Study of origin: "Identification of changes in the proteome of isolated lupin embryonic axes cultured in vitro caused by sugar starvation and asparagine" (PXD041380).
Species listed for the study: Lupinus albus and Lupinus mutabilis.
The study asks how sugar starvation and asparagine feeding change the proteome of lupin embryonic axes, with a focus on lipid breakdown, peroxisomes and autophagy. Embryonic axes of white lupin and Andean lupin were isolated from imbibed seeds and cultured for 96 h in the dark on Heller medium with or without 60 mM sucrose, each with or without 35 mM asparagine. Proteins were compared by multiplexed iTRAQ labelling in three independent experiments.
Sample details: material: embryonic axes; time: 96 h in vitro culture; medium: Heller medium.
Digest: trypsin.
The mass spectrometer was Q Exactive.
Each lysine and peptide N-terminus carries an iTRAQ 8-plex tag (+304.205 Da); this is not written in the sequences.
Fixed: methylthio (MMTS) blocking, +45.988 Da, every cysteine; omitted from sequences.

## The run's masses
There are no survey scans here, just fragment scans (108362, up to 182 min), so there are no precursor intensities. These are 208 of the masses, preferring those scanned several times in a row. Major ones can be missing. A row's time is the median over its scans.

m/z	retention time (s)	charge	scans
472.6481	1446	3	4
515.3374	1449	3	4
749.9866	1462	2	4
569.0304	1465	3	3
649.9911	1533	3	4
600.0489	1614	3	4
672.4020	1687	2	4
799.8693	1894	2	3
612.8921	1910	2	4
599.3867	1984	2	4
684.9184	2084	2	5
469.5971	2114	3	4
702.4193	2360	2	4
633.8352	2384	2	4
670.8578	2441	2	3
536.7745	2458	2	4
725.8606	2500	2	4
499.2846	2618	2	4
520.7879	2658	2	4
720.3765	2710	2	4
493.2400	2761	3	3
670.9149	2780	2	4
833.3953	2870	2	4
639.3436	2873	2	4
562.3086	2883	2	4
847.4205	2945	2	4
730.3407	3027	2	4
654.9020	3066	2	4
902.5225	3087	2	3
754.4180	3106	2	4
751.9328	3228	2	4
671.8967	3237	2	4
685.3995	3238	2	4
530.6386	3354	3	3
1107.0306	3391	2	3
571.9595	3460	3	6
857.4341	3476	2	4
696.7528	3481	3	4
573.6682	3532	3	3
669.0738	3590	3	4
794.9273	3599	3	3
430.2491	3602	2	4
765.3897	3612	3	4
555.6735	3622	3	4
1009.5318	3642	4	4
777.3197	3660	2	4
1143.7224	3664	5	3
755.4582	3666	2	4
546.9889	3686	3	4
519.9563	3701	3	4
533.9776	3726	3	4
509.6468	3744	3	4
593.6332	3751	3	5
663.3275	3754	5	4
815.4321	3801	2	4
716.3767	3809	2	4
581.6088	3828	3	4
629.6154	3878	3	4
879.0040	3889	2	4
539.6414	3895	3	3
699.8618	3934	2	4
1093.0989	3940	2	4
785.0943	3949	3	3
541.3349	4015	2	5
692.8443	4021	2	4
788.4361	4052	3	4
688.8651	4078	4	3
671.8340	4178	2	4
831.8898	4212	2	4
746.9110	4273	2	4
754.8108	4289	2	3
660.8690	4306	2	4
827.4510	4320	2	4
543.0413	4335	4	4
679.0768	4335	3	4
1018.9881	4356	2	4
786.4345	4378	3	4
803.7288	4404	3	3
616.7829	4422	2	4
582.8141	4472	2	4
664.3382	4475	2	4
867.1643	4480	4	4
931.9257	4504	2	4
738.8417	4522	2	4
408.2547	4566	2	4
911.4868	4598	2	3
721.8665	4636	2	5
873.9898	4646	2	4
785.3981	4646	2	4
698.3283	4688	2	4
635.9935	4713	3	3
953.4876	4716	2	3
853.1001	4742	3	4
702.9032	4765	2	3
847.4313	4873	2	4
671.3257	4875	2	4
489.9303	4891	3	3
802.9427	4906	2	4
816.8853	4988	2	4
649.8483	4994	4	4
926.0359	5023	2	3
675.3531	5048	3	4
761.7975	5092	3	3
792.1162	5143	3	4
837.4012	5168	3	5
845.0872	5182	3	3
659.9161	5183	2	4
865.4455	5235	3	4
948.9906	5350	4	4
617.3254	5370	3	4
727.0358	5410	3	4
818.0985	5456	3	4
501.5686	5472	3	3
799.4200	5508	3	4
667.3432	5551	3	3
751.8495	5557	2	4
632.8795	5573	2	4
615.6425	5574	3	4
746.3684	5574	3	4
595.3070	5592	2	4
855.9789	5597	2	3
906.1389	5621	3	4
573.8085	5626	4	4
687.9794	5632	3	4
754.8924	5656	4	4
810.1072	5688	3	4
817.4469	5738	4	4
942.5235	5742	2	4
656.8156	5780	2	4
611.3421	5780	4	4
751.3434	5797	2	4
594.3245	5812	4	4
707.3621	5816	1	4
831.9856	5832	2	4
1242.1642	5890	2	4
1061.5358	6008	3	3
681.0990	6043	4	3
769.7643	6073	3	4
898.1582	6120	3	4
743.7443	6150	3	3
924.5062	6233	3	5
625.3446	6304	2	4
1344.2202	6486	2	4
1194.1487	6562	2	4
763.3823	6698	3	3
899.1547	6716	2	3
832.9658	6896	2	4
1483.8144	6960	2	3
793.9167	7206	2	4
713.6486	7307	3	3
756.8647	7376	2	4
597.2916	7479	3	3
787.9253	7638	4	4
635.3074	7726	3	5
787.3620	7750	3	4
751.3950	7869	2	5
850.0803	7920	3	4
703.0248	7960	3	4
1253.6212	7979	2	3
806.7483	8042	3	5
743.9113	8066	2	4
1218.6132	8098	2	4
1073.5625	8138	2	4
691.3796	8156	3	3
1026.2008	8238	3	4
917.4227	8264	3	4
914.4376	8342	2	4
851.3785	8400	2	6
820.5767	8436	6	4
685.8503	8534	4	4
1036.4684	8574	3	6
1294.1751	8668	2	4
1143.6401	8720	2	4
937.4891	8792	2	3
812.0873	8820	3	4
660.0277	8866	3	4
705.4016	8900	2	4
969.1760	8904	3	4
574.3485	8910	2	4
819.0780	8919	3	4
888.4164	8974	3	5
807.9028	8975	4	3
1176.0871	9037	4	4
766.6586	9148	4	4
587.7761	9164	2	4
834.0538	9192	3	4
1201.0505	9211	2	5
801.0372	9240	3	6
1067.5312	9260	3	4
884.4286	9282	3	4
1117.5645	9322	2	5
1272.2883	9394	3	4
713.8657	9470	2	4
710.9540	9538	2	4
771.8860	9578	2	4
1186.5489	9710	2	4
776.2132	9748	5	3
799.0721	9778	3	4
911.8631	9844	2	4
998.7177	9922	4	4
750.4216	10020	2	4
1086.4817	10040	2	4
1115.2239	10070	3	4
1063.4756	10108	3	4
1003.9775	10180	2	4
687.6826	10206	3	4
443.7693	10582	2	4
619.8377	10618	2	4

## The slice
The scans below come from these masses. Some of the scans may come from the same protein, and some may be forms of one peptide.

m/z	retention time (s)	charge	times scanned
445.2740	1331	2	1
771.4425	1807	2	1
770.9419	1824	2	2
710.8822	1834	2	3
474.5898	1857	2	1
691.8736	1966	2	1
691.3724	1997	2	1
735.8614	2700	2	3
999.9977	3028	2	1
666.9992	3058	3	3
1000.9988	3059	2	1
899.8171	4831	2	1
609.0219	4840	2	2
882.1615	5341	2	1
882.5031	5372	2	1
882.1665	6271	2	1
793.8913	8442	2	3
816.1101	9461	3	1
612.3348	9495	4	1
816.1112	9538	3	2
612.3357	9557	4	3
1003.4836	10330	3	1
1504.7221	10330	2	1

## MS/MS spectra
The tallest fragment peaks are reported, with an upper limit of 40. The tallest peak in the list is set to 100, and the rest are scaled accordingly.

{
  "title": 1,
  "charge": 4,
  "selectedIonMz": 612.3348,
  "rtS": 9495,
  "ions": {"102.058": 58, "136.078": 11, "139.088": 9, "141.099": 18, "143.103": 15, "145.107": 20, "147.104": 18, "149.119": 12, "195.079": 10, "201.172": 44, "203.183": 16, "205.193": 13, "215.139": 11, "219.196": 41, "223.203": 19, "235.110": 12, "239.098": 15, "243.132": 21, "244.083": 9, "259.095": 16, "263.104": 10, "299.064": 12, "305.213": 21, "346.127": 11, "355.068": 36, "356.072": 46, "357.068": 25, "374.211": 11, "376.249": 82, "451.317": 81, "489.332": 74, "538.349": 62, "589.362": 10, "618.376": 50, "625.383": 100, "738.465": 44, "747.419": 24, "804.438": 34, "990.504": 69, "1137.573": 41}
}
Peak identities: IE-CO internal at 215.14 | IE internal at 243.13 | EE internal at 259.10 | DF internal at 263.10 | tag ion at 305.21 | b1 at 376.25 | y1 at 451.32 | b2 at 489.33 | y2 at 538.35 | b3 at 618.38 | y3 at 625.38 | y4 at 738.47 | b4 at 747.42 | b5 at 804.44 | b7 at 990.50 | b8 at 1137.57
Proposed sequence: AIEEGADFIETDILSSK
Match confidence: 0.99
Source protein: glycerophosphodiester phosphodiesterase (GPX-PDE1, G0TEB3, Lupinus albus)

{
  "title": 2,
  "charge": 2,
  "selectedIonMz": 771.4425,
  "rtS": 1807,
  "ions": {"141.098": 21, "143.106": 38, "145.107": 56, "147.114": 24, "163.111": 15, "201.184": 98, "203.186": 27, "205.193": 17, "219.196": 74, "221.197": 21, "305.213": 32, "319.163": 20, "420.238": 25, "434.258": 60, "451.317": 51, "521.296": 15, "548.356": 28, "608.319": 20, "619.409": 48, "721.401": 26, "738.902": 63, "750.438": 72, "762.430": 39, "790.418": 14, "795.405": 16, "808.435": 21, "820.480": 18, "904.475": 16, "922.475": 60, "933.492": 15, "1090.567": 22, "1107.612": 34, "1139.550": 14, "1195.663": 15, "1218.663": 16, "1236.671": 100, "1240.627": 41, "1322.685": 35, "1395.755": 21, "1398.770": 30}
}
Peak identities: tag ion at 305.21 | b1 at 434.26 | y1 at 451.32 | b3 at 608.32 | b4 at 721.40 | precursor-NH3(2+) at 762.43 | y5 at 820.48 | b8 at 1090.57
Proposed sequence: ESSIPSANK as its M+1 isotope
Match confidence: 0.95
Source protein: DNA endonuclease activator Ctp1 C-terminal domain-containing protein (LLUT_LOCUS4506, A0AAV1W367, Lupinus luteus)

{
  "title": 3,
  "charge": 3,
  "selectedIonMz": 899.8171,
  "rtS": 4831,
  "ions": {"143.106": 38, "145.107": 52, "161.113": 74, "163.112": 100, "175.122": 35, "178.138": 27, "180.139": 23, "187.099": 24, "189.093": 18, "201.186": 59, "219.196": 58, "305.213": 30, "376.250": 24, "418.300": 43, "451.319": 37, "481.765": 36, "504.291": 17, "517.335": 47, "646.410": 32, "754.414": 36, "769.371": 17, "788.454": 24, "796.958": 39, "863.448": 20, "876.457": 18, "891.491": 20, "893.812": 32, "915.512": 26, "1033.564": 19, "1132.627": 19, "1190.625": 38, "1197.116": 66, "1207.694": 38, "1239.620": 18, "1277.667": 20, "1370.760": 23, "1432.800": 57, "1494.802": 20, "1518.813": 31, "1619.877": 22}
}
Peak identities: nothing assigned
Proposed sequence: not identified

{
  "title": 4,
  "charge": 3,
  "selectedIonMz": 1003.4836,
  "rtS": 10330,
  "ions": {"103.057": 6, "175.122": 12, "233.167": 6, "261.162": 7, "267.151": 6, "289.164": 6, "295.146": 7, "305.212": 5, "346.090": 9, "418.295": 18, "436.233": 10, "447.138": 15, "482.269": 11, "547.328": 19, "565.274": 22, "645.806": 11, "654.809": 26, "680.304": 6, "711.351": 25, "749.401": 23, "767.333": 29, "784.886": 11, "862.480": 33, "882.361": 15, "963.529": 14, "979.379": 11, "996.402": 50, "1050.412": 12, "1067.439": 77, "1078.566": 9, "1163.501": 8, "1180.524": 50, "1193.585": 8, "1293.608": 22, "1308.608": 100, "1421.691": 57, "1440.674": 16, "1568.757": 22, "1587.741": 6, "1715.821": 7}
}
Peak identities: y1 at 175.12 | LF-CO internal at 233.17 | LF internal at 261.16 | FF-CO internal at 267.15 | y2 at 289.16 | FF internal at 295.15 | tag ion at 305.21 | DDD internal at 346.09 | b1 at 418.30 | y3 at 436.23 | TDDD internal at 447.14 | y4 at 565.27 | y5 at 680.30 | b4 at 749.40 | y6 at 767.33 | b5 at 862.48 | y7 at 882.36 | b6 at 963.53 | y8-NH3 at 979.38 | y8 at 996.40 | y9-NH3 at 1050.41 | y9 at 1067.44 | b7 at 1078.57 | y10-NH3 at 1163.50 | y10 at 1180.52 | b8 at 1193.59 | y11 at 1293.61 | b9 at 1308.61 | b10 at 1421.69 | y12 at 1440.67 | b11 at 1568.76 | y13 at 1587.74 | b12 at 1715.82
Proposed sequence: LESDLTDDDLFFLLANDSDEFNR
Match confidence: 0.99
Source protein: Putative cytosol alanyl aminopeptidase (Lalb_Chr09g0332971, A0A6A4Q2M6, Lupinus albus)

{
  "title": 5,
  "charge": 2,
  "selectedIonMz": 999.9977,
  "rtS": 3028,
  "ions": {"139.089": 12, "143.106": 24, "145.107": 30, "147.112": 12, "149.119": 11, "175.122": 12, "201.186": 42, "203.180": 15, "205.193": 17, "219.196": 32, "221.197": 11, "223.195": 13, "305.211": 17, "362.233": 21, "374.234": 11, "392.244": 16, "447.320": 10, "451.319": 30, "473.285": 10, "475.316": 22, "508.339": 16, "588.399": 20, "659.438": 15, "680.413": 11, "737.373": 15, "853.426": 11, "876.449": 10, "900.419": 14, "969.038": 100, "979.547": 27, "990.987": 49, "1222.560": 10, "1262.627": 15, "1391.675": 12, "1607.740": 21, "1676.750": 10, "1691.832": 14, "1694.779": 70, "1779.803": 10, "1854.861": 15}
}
Peak identities: y1 at 175.12 | tag ion at 305.21 | b1 at 392.24 | y4 at 473.29 | b4 at 737.37 | y7 at 853.43 | b5 at 900.42 | precursor-H2O(2+) at 990.99 | y10 at 1262.63 | y11 at 1391.68 | y13 at 1607.74
Proposed sequence: SSEEYVFNHENLAR
Match confidence: 0.99
Source protein: Putative cytosol alanyl aminopeptidase (Lalb_Chr09g0332971, A0A6A4Q2M6, Lupinus albus)

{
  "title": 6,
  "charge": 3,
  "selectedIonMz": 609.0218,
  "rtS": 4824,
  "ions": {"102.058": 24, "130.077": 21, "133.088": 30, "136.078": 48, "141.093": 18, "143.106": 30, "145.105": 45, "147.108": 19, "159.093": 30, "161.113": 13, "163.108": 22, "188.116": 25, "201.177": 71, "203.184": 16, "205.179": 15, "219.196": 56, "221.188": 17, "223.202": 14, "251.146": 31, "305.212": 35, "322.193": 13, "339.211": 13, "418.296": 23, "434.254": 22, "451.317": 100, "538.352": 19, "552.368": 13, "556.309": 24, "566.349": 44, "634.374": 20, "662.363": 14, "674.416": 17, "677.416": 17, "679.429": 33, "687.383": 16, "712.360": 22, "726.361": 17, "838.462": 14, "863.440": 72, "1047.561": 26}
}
Peak identities: tag ion at 305.21 | y1 at 451.32 | y2 at 566.35 | b3 at 634.37 | y3 at 679.43 | b5 at 863.44 | b7 at 1047.56
Proposed sequence: TIDNDIAVIDK
Match confidence: 0.98
Source protein: ATP-dependent 6-phosphofructokinase (PFK, A0A6A4QZY7, Lupinus albus)

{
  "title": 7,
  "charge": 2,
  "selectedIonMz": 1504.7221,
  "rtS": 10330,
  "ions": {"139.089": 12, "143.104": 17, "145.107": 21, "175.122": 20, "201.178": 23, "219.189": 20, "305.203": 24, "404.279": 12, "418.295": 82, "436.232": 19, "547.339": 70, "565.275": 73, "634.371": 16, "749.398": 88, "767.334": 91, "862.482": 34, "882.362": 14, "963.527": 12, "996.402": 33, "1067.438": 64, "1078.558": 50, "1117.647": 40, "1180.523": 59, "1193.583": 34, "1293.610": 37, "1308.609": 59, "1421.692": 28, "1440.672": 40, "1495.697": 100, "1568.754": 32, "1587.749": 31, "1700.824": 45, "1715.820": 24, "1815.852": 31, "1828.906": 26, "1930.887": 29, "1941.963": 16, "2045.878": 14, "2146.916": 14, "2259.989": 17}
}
The same neutral mass as scan 4, at another charge and at about the same time. The peaks in common include that scan's y6, y7, y8, y9, y10, y11, y12 and y13.
Peak identities: y1 at 175.12 | b1 at 418.30 | y3 at 436.23 | b2 at 547.34 | y4 at 565.28 | b3 at 634.37 | b4 at 749.40 | y6 at 767.33 | b5 at 862.48 | y7 at 882.36 | b6 at 963.53 | y8 at 996.40 | y9 at 1067.44 | b7 at 1078.56 | y10 at 1180.52 | b8 at 1193.58 | y11 at 1293.61 | b9 at 1308.61 | b10 at 1421.69 | y12 at 1440.67 | precursor-H2O(2+) at 1495.70 | b11 at 1568.75 | y13 at 1587.75 | y14 at 1700.82 | b12 at 1715.82 | y15 at 1815.85 | b13 at 1828.91 | y16 at 1930.89 | y17 at 2045.88
Proposed sequence: LESDLTDDDLFFLLANDSDEFNR
Match confidence: 0.99
Source protein: Putative cytosol alanyl aminopeptidase (Lalb_Chr09g0332971, A0A6A4Q2M6, Lupinus albus)

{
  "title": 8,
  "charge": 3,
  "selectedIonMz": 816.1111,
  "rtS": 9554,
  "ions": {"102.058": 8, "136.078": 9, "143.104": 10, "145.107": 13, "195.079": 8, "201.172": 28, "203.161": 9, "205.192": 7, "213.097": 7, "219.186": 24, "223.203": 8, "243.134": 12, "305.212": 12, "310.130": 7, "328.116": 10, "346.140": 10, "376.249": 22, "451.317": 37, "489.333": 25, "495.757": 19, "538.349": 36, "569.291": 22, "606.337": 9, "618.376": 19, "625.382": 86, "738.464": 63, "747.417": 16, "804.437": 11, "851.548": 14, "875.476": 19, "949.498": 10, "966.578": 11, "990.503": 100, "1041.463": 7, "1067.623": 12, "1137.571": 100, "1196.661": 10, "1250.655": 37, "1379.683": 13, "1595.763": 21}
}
Same neutral mass as scan 1, in a different charge state. Shared peaks include scan 1's b4, b5, b7, b8, y1, y2, y3 and y4.
Peak identities: IE internal at 243.13 | tag ion at 305.21 | b1 at 376.25 | y1 at 451.32 | b2 at 489.33 | y2 at 538.35 | b3 at 618.38 | y3 at 625.38 | y4 at 738.46 | b4 at 747.42 | b5 at 804.44 | y5 at 851.55 | b6 at 875.48 | y6 at 966.58 | b7 at 990.50 | y7 at 1067.62 | b8 at 1137.57 | y8 at 1196.66 | b9 at 1250.66 | b12 at 1595.76
Proposed sequence: AIEEGADFIETDILSSK
Match confidence: 0.99
Source protein: glycerophosphodiester phosphodiesterase (GPX-PDE1, G0TEB3, Lupinus albus)

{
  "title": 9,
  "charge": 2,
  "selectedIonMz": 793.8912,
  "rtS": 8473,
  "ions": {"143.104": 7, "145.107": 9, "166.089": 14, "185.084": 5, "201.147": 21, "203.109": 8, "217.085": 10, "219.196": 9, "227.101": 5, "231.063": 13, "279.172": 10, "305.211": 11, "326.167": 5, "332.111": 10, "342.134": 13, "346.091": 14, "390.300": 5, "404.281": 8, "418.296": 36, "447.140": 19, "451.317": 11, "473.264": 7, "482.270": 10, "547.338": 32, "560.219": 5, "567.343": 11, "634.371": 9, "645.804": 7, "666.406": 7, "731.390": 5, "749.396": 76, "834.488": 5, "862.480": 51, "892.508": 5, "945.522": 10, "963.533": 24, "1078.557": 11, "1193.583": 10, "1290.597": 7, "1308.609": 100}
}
Relative to scan 4, this peptide measures about 1421.66 Da lighter. The peaks in common include scan 4's b1, b4, b5, b6, b7, b8 and b9.
Peak identities: DD internal at 231.06 | y2 at 279.17 | tag ion at 305.21 | ESD internal at 332.11 | DDD internal at 346.09 | a1 at 390.30 | b1 at 418.30 | b2 at 547.34 | b3 at 634.37 | b4-H2O at 731.39 | b4 at 749.40 | a5 at 834.49 | b5 at 862.48 | b6-H2O at 945.52 | b6 at 963.53 | b7 at 1078.56 | b8 at 1193.58 | b9-H2O at 1290.60 | b9 at 1308.61
Proposed sequence: LESDLTDDDLF
Match confidence: 0.99
Source protein: Putative cytosol alanyl aminopeptidase (Lalb_Chr09g0332971, A0A6A4Q2M6, Lupinus albus)

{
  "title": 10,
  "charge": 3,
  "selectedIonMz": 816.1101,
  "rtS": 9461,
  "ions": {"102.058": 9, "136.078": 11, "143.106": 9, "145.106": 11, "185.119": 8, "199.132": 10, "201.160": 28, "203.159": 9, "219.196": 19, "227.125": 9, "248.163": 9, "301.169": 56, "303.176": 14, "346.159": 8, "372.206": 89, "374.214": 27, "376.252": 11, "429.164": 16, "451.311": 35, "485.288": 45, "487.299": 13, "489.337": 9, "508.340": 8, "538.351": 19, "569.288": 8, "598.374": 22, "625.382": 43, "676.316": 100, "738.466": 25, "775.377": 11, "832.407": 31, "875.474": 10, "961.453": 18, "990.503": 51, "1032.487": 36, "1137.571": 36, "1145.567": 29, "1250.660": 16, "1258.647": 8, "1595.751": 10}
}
Same neutral mass as scan 1, in a different charge state. Recurring here: scan 1's b1, b2, b7, b8, y1, y2, y3 and y4.
Peak identities: b1 at 376.25 | y1 at 451.31 | b2 at 489.34 | y2 at 538.35 | y3 at 625.38 | y4 at 738.47 | b6 at 875.47 | b7 at 990.50 | b8 at 1137.57 | b9 at 1250.66 | b12 at 1595.75
Proposed sequence: AIEEGADFIETDILSSK
Match confidence: 0.99
Source protein: glycerophosphodiester phosphodiesterase (GPX-PDE1, G0TEB3, Lupinus albus)

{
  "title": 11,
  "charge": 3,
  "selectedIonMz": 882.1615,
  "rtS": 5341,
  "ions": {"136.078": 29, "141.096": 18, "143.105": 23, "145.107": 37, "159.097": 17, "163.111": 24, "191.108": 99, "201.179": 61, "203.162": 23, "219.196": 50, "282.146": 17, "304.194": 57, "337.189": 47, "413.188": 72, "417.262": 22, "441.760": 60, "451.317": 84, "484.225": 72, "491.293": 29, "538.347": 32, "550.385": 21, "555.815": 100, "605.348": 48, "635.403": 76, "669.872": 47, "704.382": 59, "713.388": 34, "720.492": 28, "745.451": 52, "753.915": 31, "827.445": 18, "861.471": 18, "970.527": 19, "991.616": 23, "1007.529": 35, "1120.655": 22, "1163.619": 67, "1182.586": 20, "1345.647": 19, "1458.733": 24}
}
Peak identities: b6(2+) at 441.76 | y1 at 451.32 | b7(2+) at 491.29 | y2 at 550.39 | b8(2+) at 555.82 | b9(2+) at 605.35 | b10(2+) at 669.87 | b11-H2O(2+) at 704.38 | b11(2+) at 713.39 | y4 at 720.49 | b5 at 745.45 | b12-H2O(2+) at 753.92 | b13(2+) at 827.45 | y7 at 991.62 | y8 at 1120.66
Proposed sequence: AINAAHVEVESVEN(deam)GVGIVK
Match confidence: 0.90
Source protein: ATP-dependent 6-phosphofructokinase (PFK, A0A6A4QZY7, Lupinus albus)

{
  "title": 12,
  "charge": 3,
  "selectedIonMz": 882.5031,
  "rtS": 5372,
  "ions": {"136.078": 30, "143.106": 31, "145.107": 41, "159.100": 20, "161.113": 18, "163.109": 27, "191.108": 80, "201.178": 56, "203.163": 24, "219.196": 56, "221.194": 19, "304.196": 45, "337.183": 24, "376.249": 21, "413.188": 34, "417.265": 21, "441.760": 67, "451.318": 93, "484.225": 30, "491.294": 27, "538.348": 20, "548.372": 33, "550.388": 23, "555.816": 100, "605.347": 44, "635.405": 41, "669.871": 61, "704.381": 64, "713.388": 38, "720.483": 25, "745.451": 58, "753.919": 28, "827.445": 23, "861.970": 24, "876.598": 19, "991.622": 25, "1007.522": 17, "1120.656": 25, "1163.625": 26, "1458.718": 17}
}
Peak identities: b1 at 376.25 | b6(2+) at 441.76 | y1 at 451.32 | b7(2+) at 491.29 | y2 at 550.39 | b8(2+) at 555.82 | b9(2+) at 605.35 | b10(2+) at 669.87 | b11-H2O(2+) at 704.38 | b11(2+) at 713.39 | y4 at 720.48 | b5 at 745.45 | b12-H2O(2+) at 753.92 | b13(2+) at 827.45 | y7 at 991.62 | y8 at 1120.66
Proposed sequence: AINAAHVEVESVEN(deam)GVGIVK as its M+1 isotope
Match confidence: 0.90
Source protein: ATP-dependent 6-phosphofructokinase (PFK, A0A6A4QZY7, Lupinus albus)

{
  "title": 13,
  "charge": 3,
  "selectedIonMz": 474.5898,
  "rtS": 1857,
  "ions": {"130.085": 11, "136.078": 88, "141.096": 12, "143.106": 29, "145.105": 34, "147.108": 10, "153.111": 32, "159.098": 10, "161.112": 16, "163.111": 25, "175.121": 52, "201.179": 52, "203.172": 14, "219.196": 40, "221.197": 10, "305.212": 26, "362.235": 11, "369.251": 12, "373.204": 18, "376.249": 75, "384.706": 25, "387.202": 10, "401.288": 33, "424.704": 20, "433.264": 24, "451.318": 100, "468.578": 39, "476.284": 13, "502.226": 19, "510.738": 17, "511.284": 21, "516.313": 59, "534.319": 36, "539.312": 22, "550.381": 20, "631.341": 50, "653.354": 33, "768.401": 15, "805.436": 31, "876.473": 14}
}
Peak identities: immonium Y at 136.08 | y1 at 175.12 | tag ion at 305.21 | b1 at 376.25 | y6(2+) at 384.71 | b4-NH3(2+) at 387.20 | y3 at 401.29 | precursor-NH3(3+) at 468.58 | b6-NH3(2+) at 502.23 | b6(2+) at 510.74 | y4 at 516.31 | b2 at 539.31 | y5 at 631.34 | b3 at 653.35 | y6 at 768.40
Proposed sequence: AYNHDDLIR as its M+1 isotope
Match confidence: 0.99
Source protein: Annexin (Lalb_Chr13g0295981, A0A6A4PI83, Lupinus albus)

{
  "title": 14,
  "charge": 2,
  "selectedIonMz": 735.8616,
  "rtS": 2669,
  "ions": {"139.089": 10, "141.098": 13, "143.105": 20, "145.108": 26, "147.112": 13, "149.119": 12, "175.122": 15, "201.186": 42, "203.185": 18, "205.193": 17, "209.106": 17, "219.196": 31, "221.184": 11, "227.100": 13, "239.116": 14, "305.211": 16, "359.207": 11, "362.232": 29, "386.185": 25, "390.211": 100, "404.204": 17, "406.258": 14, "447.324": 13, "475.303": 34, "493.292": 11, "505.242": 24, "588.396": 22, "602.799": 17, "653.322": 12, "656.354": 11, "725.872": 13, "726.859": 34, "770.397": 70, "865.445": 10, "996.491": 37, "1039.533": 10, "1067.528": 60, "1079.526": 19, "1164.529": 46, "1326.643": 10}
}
Peak identities: tag ion at 305.21 | y3-H2O at 386.19 | b1 at 406.26 | b2 at 493.29 | b8(2+) at 602.80 | b9(2+) at 653.32 | b3 at 656.35 | precursor-H2O(2+) at 726.86 | b4 at 770.40 | b6 at 996.49 | a7 at 1039.53 | b7 at 1067.53
Proposed sequence: TSYNPEAHTF
Match confidence: 0.99
Source protein: Putative cytosol alanyl aminopeptidase (Lalb_Chr09g0332971, A0A6A4Q2M6, Lupinus albus)

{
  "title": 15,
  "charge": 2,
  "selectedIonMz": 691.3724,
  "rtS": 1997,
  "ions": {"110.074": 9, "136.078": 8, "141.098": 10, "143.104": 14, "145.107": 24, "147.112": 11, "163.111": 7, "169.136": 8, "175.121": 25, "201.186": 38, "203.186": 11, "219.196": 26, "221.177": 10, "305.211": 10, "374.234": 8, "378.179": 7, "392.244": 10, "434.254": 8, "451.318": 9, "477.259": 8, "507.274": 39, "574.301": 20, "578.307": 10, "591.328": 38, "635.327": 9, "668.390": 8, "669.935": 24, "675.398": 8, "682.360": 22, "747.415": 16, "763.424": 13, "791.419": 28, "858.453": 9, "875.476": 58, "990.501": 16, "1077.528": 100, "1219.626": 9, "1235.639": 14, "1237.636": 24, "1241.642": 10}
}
Peak identities: immonium Y at 136.08 | y1 at 175.12 | tag ion at 305.21 | y3-NH3 at 378.18 | b1 at 392.24 | b2 at 507.27 | y5-NH3 at 574.30 | y5 at 591.33 | b3 at 635.33 | precursor-H2O(2+) at 682.36 | y7 at 747.42 | a5 at 763.42 | b5 at 791.42 | y8-NH3 at 858.45 | y8 at 875.48 | y9 at 990.50
Proposed sequence: SDQGVPVGYR
Match confidence: 0.99
Source protein: Putative PB1 domain-containing protein (Lalb_Chr21g0308711, A0A6A4NPT2, Lupinus albus)

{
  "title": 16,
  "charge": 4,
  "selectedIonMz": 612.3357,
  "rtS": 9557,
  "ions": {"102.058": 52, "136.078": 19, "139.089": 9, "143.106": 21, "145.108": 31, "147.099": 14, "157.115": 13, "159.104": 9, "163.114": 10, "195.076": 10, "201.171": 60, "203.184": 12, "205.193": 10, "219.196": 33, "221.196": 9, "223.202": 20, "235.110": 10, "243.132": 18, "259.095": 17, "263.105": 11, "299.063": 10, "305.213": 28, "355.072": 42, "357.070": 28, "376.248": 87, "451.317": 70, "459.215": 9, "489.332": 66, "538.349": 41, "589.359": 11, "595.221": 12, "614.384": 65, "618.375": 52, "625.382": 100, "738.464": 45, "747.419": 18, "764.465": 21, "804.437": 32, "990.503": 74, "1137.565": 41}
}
Same neutral mass as scan 8, in a different charge state and at about the same time. The peaks in common include that scan's b4, b5, b7, b8, y1, y2, y3 and y4.
Peak identities: IE internal at 243.13 | tag ion at 305.21 | b1 at 376.25 | y1 at 451.32 | b2 at 489.33 | y2 at 538.35 | b3 at 618.38 | y3 at 625.38 | y4 at 738.46 | b4 at 747.42 | b5 at 804.44 | b7 at 990.50 | b8 at 1137.57
Proposed sequence: AIEEGADFIETDILSSK
Match confidence: 0.99
Source protein: glycerophosphodiester phosphodiesterase (GPX-PDE1, G0TEB3, Lupinus albus)

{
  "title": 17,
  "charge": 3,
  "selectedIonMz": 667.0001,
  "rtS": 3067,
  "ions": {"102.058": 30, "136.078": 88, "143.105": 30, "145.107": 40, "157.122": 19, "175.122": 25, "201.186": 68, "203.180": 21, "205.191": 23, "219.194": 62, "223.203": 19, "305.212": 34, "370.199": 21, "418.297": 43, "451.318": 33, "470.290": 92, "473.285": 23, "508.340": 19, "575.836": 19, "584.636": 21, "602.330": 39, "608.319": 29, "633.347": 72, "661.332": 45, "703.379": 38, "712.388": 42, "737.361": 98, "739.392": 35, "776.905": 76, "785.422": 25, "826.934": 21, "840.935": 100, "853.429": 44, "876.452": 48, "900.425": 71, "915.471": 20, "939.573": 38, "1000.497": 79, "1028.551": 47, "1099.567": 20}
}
Same neutral mass as scan 5, in a different charge state. Shared peaks include that scan's b4, b5, y1, y4 and y7.
Peak identities: immonium Y at 136.08 | y1 at 175.12 | tag ion at 305.21 | y6(2+) at 370.20 | y4 at 473.29 | y5 at 602.33 | b3 at 608.32 | precursor-NH3(3+) at 661.33 | b4 at 737.36 | y6 at 739.39 | y7 at 853.43 | b5 at 900.43 | y8 at 1000.50 | y9 at 1099.57
Proposed sequence: SSEEYVFNHENLAR
Match confidence: 0.99
Source protein: Putative cytosol alanyl aminopeptidase (Lalb_Chr09g0332971, A0A6A4Q2M6, Lupinus albus)

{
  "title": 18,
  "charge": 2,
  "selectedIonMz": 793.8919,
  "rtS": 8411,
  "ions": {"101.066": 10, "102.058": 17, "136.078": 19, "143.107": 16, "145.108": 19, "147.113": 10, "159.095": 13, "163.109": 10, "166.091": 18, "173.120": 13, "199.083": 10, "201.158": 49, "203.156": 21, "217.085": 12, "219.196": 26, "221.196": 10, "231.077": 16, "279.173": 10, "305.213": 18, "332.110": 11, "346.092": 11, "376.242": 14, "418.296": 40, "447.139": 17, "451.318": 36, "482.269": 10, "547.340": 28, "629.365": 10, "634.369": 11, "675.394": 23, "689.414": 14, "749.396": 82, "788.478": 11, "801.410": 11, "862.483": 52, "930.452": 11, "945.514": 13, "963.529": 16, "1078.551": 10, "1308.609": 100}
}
Same precursor as scan 9. The peaks in common include that scan's b2, b3, b4, b5, b6, b7, b9 and y2.
Peak identities: y2 at 279.17 | tag ion at 305.21 | ESD internal at 332.11 | b1 at 418.30 | TDDD internal at 447.14 | b2 at 547.34 | b3 at 634.37 | b4 at 749.40 | b5 at 862.48 | b6-H2O at 945.51 | b6 at 963.53 | b7 at 1078.55 | b9 at 1308.61
Proposed sequence: LESDLTDDDLF
Match confidence: 0.99
Source protein: Putative cytosol alanyl aminopeptidase (Lalb_Chr09g0332971, A0A6A4Q2M6, Lupinus albus)

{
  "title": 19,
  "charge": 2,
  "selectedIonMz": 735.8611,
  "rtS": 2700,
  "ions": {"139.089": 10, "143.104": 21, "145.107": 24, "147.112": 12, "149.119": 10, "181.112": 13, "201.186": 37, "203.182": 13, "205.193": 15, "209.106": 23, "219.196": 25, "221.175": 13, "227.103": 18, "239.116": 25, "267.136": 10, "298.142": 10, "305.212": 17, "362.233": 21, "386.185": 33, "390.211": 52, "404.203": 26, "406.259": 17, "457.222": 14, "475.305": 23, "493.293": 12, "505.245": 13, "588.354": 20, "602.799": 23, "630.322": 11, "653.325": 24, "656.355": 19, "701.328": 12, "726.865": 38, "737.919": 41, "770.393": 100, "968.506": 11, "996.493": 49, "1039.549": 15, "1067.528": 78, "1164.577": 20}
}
Same precursor as scan 14. The peaks in common include that scan's b1, b2, b3, b4, b6, b7, b8(2+) and b9(2+).
Peak identities: AH internal at 209.11 | PE internal at 227.10 | HT internal at 239.12 | y2 at 267.14 | PEA internal at 298.14 | tag ion at 305.21 | y3-H2O at 386.19 | b1 at 406.26 | y4-H2O at 457.22 | b2 at 493.29 | b8(2+) at 602.80 | b9(2+) at 653.33 | b3 at 656.36 | y6 at 701.33 | precursor-H2O(2+) at 726.87 | b4 at 770.39 | a6 at 968.51 | b6 at 996.49 | b7 at 1067.53
Proposed sequence: TSYNPEAHTF
Match confidence: 0.99
Source protein: Putative cytosol alanyl aminopeptidase (Lalb_Chr09g0332971, A0A6A4Q2M6, Lupinus albus)

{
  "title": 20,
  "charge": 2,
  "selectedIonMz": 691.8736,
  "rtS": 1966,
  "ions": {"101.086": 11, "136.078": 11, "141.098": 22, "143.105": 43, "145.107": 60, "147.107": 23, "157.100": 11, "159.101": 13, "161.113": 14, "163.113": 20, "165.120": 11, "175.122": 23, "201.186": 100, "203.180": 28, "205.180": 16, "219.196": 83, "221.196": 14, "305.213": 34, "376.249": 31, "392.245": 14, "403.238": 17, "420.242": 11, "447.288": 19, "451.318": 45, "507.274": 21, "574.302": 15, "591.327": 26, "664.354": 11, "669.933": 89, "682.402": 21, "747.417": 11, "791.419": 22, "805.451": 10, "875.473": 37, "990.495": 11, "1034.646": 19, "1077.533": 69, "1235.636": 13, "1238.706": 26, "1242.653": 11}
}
Peak identities: immonium Y at 136.08 | y1 at 175.12 | tag ion at 305.21 | b1 at 392.25 | b2 at 507.27 | y5-NH3 at 574.30 | y5 at 591.33 | y7 at 747.42 | b5 at 791.42 | y8 at 875.47 | y9 at 990.50
Proposed sequence: SDQGVPVGYR as its M+1 isotope
Match confidence: 0.99
Source protein: Putative PB1 domain-containing protein (Lalb_Chr21g0308711, A0A6A4NPT2, Lupinus albus)

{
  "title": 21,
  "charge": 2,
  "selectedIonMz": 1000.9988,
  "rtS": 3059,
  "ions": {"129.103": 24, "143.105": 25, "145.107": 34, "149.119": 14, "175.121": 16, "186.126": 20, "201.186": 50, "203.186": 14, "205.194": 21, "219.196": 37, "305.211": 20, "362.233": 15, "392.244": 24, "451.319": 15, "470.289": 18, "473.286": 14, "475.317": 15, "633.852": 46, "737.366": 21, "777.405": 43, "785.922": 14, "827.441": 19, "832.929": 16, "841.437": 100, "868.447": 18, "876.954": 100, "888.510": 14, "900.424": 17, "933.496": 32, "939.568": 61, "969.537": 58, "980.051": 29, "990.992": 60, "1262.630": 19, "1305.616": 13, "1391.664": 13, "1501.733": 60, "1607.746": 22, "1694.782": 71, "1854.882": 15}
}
Peak identities: y1 at 175.12 | tag ion at 305.21 | b1 at 392.24 | y4 at 473.29 | b4 at 737.37 | b5 at 900.42 | precursor-H2O(2+) at 990.99 | y10 at 1262.63 | y11 at 1391.66 | y13 at 1607.75
Proposed sequence: SSEEYVFNHENLAR as its M+2 isotope
Match confidence: 0.90
Source protein: Putative cytosol alanyl aminopeptidase (Lalb_Chr09g0332971, A0A6A4Q2M6, Lupinus albus)

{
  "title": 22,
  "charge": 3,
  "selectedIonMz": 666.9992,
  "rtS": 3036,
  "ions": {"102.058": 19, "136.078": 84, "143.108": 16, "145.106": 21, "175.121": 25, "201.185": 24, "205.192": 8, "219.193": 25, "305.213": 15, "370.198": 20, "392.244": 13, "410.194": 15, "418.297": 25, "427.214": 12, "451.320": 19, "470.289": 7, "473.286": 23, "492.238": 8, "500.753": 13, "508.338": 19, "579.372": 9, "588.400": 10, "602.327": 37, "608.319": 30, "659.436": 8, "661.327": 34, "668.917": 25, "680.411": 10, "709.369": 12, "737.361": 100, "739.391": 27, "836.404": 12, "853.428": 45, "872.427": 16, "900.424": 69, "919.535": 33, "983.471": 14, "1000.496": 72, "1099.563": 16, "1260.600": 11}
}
Same precursor as scan 17. Recurring here: scan 17's y1, y4, y5, y6, y6(2+), y7, y8 and y9.
Peak identities: immonium Y at 136.08 | y1 at 175.12 | tag ion at 305.21 | y6(2+) at 370.20 | b1 at 392.24 | y7(2+) at 427.21 | y4 at 473.29 | y8-NH3(2+) at 492.24 | y8(2+) at 500.75 | y5 at 602.33 | b3 at 608.32 | precursor-NH3(3+) at 661.33 | a4 at 709.37 | b4 at 737.36 | y6 at 739.39 | y7-NH3 at 836.40 | y7 at 853.43 | a5 at 872.43 | b5 at 900.42 | y8-NH3 at 983.47 | y8 at 1000.50 | y9 at 1099.56 | b8 at 1260.60
Proposed sequence: SSEEYVFNHENLAR
Match confidence: 0.99
Source protein: Putative cytosol alanyl aminopeptidase (Lalb_Chr09g0332971, A0A6A4Q2M6, Lupinus albus)

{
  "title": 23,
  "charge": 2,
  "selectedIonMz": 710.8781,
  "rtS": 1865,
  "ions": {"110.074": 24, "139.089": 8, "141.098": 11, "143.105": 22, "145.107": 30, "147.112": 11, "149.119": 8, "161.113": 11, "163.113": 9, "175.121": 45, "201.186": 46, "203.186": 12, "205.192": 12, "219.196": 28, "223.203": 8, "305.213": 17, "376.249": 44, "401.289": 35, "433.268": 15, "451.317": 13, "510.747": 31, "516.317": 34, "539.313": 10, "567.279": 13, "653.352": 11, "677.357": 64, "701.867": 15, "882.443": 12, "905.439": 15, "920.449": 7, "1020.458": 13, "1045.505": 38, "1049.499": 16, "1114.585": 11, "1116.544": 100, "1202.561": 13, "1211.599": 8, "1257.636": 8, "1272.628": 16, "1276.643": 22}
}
Peak identities: immonium H at 110.07 | y1 at 175.12 | tag ion at 305.21 | b1 at 376.25 | y3 at 401.29 | b6(2+) at 510.75 | y4 at 516.32 | b2 at 539.31 | b7(2+) at 567.28 | b3 at 653.35 | precursor-H2O(2+) at 701.87 | y7 at 882.44 | b5 at 905.44 | b6 at 1020.46 | y8 at 1045.51 | b7-NH3 at 1116.54
Proposed sequence: AYNHDDLIR
Match confidence: 0.99
Source protein: Annexin (Lalb_Chr13g0295981, A0A6A4PI83, Lupinus albus)

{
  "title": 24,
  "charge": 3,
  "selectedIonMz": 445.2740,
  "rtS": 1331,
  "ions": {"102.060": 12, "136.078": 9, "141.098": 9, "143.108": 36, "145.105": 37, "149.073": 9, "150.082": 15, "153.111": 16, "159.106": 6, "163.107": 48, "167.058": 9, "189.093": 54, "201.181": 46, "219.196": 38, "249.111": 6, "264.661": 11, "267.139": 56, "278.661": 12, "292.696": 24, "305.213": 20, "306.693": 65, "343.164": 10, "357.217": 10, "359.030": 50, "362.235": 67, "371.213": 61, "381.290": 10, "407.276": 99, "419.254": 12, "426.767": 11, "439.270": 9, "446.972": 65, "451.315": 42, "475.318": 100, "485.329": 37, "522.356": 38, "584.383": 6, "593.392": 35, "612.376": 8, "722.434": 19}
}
Peak identities: tag ion at 305.21 | b3(2+) at 306.69 | b1 at 362.24 | b4(2+) at 371.21 | precursor-H2O(3+) at 439.27 | y1 at 451.32 | b2 at 475.32 | y2 at 522.36 | a3 at 584.38 | y3 at 593.39 | b3 at 612.38 | y4 at 722.43
Proposed sequence: GLHEAAK
Match confidence: 0.99
Source protein: 40S ribosomal protein S12 (Lalb_Chr25g0278921, A0A6A4NAG0, Lupinus albus)

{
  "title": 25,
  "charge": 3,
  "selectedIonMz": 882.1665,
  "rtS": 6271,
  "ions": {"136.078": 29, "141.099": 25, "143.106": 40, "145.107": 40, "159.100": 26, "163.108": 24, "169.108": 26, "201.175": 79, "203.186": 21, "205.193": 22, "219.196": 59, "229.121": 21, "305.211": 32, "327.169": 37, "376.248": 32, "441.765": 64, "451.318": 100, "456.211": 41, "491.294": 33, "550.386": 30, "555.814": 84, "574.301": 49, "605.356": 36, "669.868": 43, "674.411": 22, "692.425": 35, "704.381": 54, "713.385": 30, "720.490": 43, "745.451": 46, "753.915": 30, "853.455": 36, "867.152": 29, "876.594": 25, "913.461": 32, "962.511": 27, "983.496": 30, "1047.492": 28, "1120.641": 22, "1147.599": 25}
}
Same precursor as scan 11, but 16 min later. The peaks in common include scan 11's b8(2+), b9(2+), b10(2+), b11(2+), y1, y2, y4 and y8.
Peak identities: tag ion at 305.21 | b1 at 376.25 | b6(2+) at 441.77 | y1 at 451.32 | b7(2+) at 491.29 | y2 at 550.39 | b8(2+) at 555.81 | b9(2+) at 605.36 | b10(2+) at 669.87 | b4 at 674.41 | b11-H2O(2+) at 704.38 | b11(2+) at 713.39 | y4 at 720.49 | b5 at 745.45 | b12-H2O(2+) at 753.92 | y6 at 876.59 | b15(2+) at 913.46 | y8 at 1120.64
Proposed sequence: AINAAHVEVESVEN(deam)GVGIVK
Match confidence: 0.95
Source protein: ATP-dependent 6-phosphofructokinase (PFK, A0A6A4QZY7, Lupinus albus)

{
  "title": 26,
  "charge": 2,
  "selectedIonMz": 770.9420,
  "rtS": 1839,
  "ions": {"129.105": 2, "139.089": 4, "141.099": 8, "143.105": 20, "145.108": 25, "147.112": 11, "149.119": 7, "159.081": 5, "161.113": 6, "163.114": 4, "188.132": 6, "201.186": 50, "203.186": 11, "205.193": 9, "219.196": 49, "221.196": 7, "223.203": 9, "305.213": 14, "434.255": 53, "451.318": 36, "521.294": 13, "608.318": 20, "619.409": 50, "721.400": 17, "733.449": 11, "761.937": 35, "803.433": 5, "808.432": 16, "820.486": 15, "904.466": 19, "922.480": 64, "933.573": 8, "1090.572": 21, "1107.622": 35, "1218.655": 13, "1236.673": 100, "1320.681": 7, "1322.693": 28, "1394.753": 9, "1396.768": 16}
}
Peak identities: tag ion at 305.21 | b1 at 434.26 | y1 at 451.32 | b2 at 521.29 | b3 at 608.32 | b4 at 721.40 | precursor-H2O(2+) at 761.94 | y5 at 820.49 | y6 at 933.57 | b8 at 1090.57 | y8 at 1107.62
Proposed sequence: ESSIPSANK
Match confidence: 0.85
Lower-ranked matches: ESSISPANK (0.10)
These differ by one swap of neighbours.
Source protein: DNA endonuclease activator Ctp1 C-terminal domain-containing protein (LLUT_LOCUS4506, A0AAV1W367, Lupinus luteus)

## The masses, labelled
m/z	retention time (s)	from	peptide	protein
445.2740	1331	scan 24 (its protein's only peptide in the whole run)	GLHEAAK	40S ribosomal protein S12 (A0A6A4NAG0) (rests on one peptide)
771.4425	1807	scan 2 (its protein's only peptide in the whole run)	ESSIPSANK as its M+1 isotope	DNA endonuclease activator Ctp1 C-terminal domain-containing protein (A0AAV1W367) (rests on one peptide)
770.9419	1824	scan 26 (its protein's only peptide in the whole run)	ESSIPSANK	DNA endonuclease activator Ctp1 C-terminal domain-containing protein (A0AAV1W367) (rests on one peptide)
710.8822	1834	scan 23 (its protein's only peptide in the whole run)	AYNHDDLIR	Annexin (A0A6A4PI83) (rests on one peptide)
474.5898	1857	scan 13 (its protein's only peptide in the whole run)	AYNHDDLIR as its M+1 isotope	Annexin (A0A6A4PI83) (rests on one peptide)
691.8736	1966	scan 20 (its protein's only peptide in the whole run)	SDQGVPVGYR as its M+1 isotope	Putative PB1 domain-containing protein (A0A6A4NPT2) (rests on one peptide)
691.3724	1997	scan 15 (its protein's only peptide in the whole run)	SDQGVPVGYR	Putative PB1 domain-containing protein (A0A6A4NPT2) (rests on one peptide)
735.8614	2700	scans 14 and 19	TSYNPEAHTF	Putative cytosol alanyl aminopeptidase (A0A6A4Q2M6)
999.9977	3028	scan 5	SSEEYVFNHENLAR	Putative cytosol alanyl aminopeptidase (A0A6A4Q2M6)
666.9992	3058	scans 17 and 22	SSEEYVFNHENLAR	Putative cytosol alanyl aminopeptidase (A0A6A4Q2M6)
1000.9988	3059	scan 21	SSEEYVFNHENLAR as its M+2 isotope	Putative cytosol alanyl aminopeptidase (A0A6A4Q2M6)
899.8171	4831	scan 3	no label	-
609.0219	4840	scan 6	TIDNDIAVIDK	PFK
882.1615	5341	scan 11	AINAAHVEVESVEN(deam)GVGIVK	PFK
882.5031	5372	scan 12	AINAAHVEVESVEN(deam)GVGIVK as its M+1 isotope	PFK
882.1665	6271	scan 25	AINAAHVEVESVEN(deam)GVGIVK	PFK
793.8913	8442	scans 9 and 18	LESDLTDDDLF	Putative cytosol alanyl aminopeptidase (A0A6A4Q2M6)
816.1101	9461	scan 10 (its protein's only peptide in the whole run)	AIEEGADFIETDILSSK	GPX-PDE1 (rests on one peptide)
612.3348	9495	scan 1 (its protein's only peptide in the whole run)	AIEEGADFIETDILSSK	GPX-PDE1 (rests on one peptide)
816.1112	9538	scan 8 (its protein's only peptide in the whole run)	AIEEGADFIETDILSSK	GPX-PDE1 (rests on one peptide)
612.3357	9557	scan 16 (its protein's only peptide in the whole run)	AIEEGADFIETDILSSK	GPX-PDE1 (rests on one peptide)
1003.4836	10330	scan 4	LESDLTDDDLFFLLANDSDEFNR	Putative cytosol alanyl aminopeptidase (A0A6A4Q2M6)
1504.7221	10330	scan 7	LESDLTDDDLFFLLANDSDEFNR	Putative cytosol alanyl aminopeptidase (A0A6A4Q2M6)

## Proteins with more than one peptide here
- Scans 4, 5, 7, 9, 14, 17, 18, 19, 21 and 22: 4 peptides of Putative cytosol alanyl aminopeptidase (Lalb_Chr09g0332971, A0A6A4Q2M6, Lupinus albus). These scans cover residues 85-94, 188-210 and 311-324 of its 517 residues.
- Scans 6, 11, 12 and 25: 2 peptides of ATP-dependent 6-phosphofructokinase (PFK, A0A6A4QZY7, Lupinus albus). These scans cover residues 265-275 and 289-308 of its 523 residues.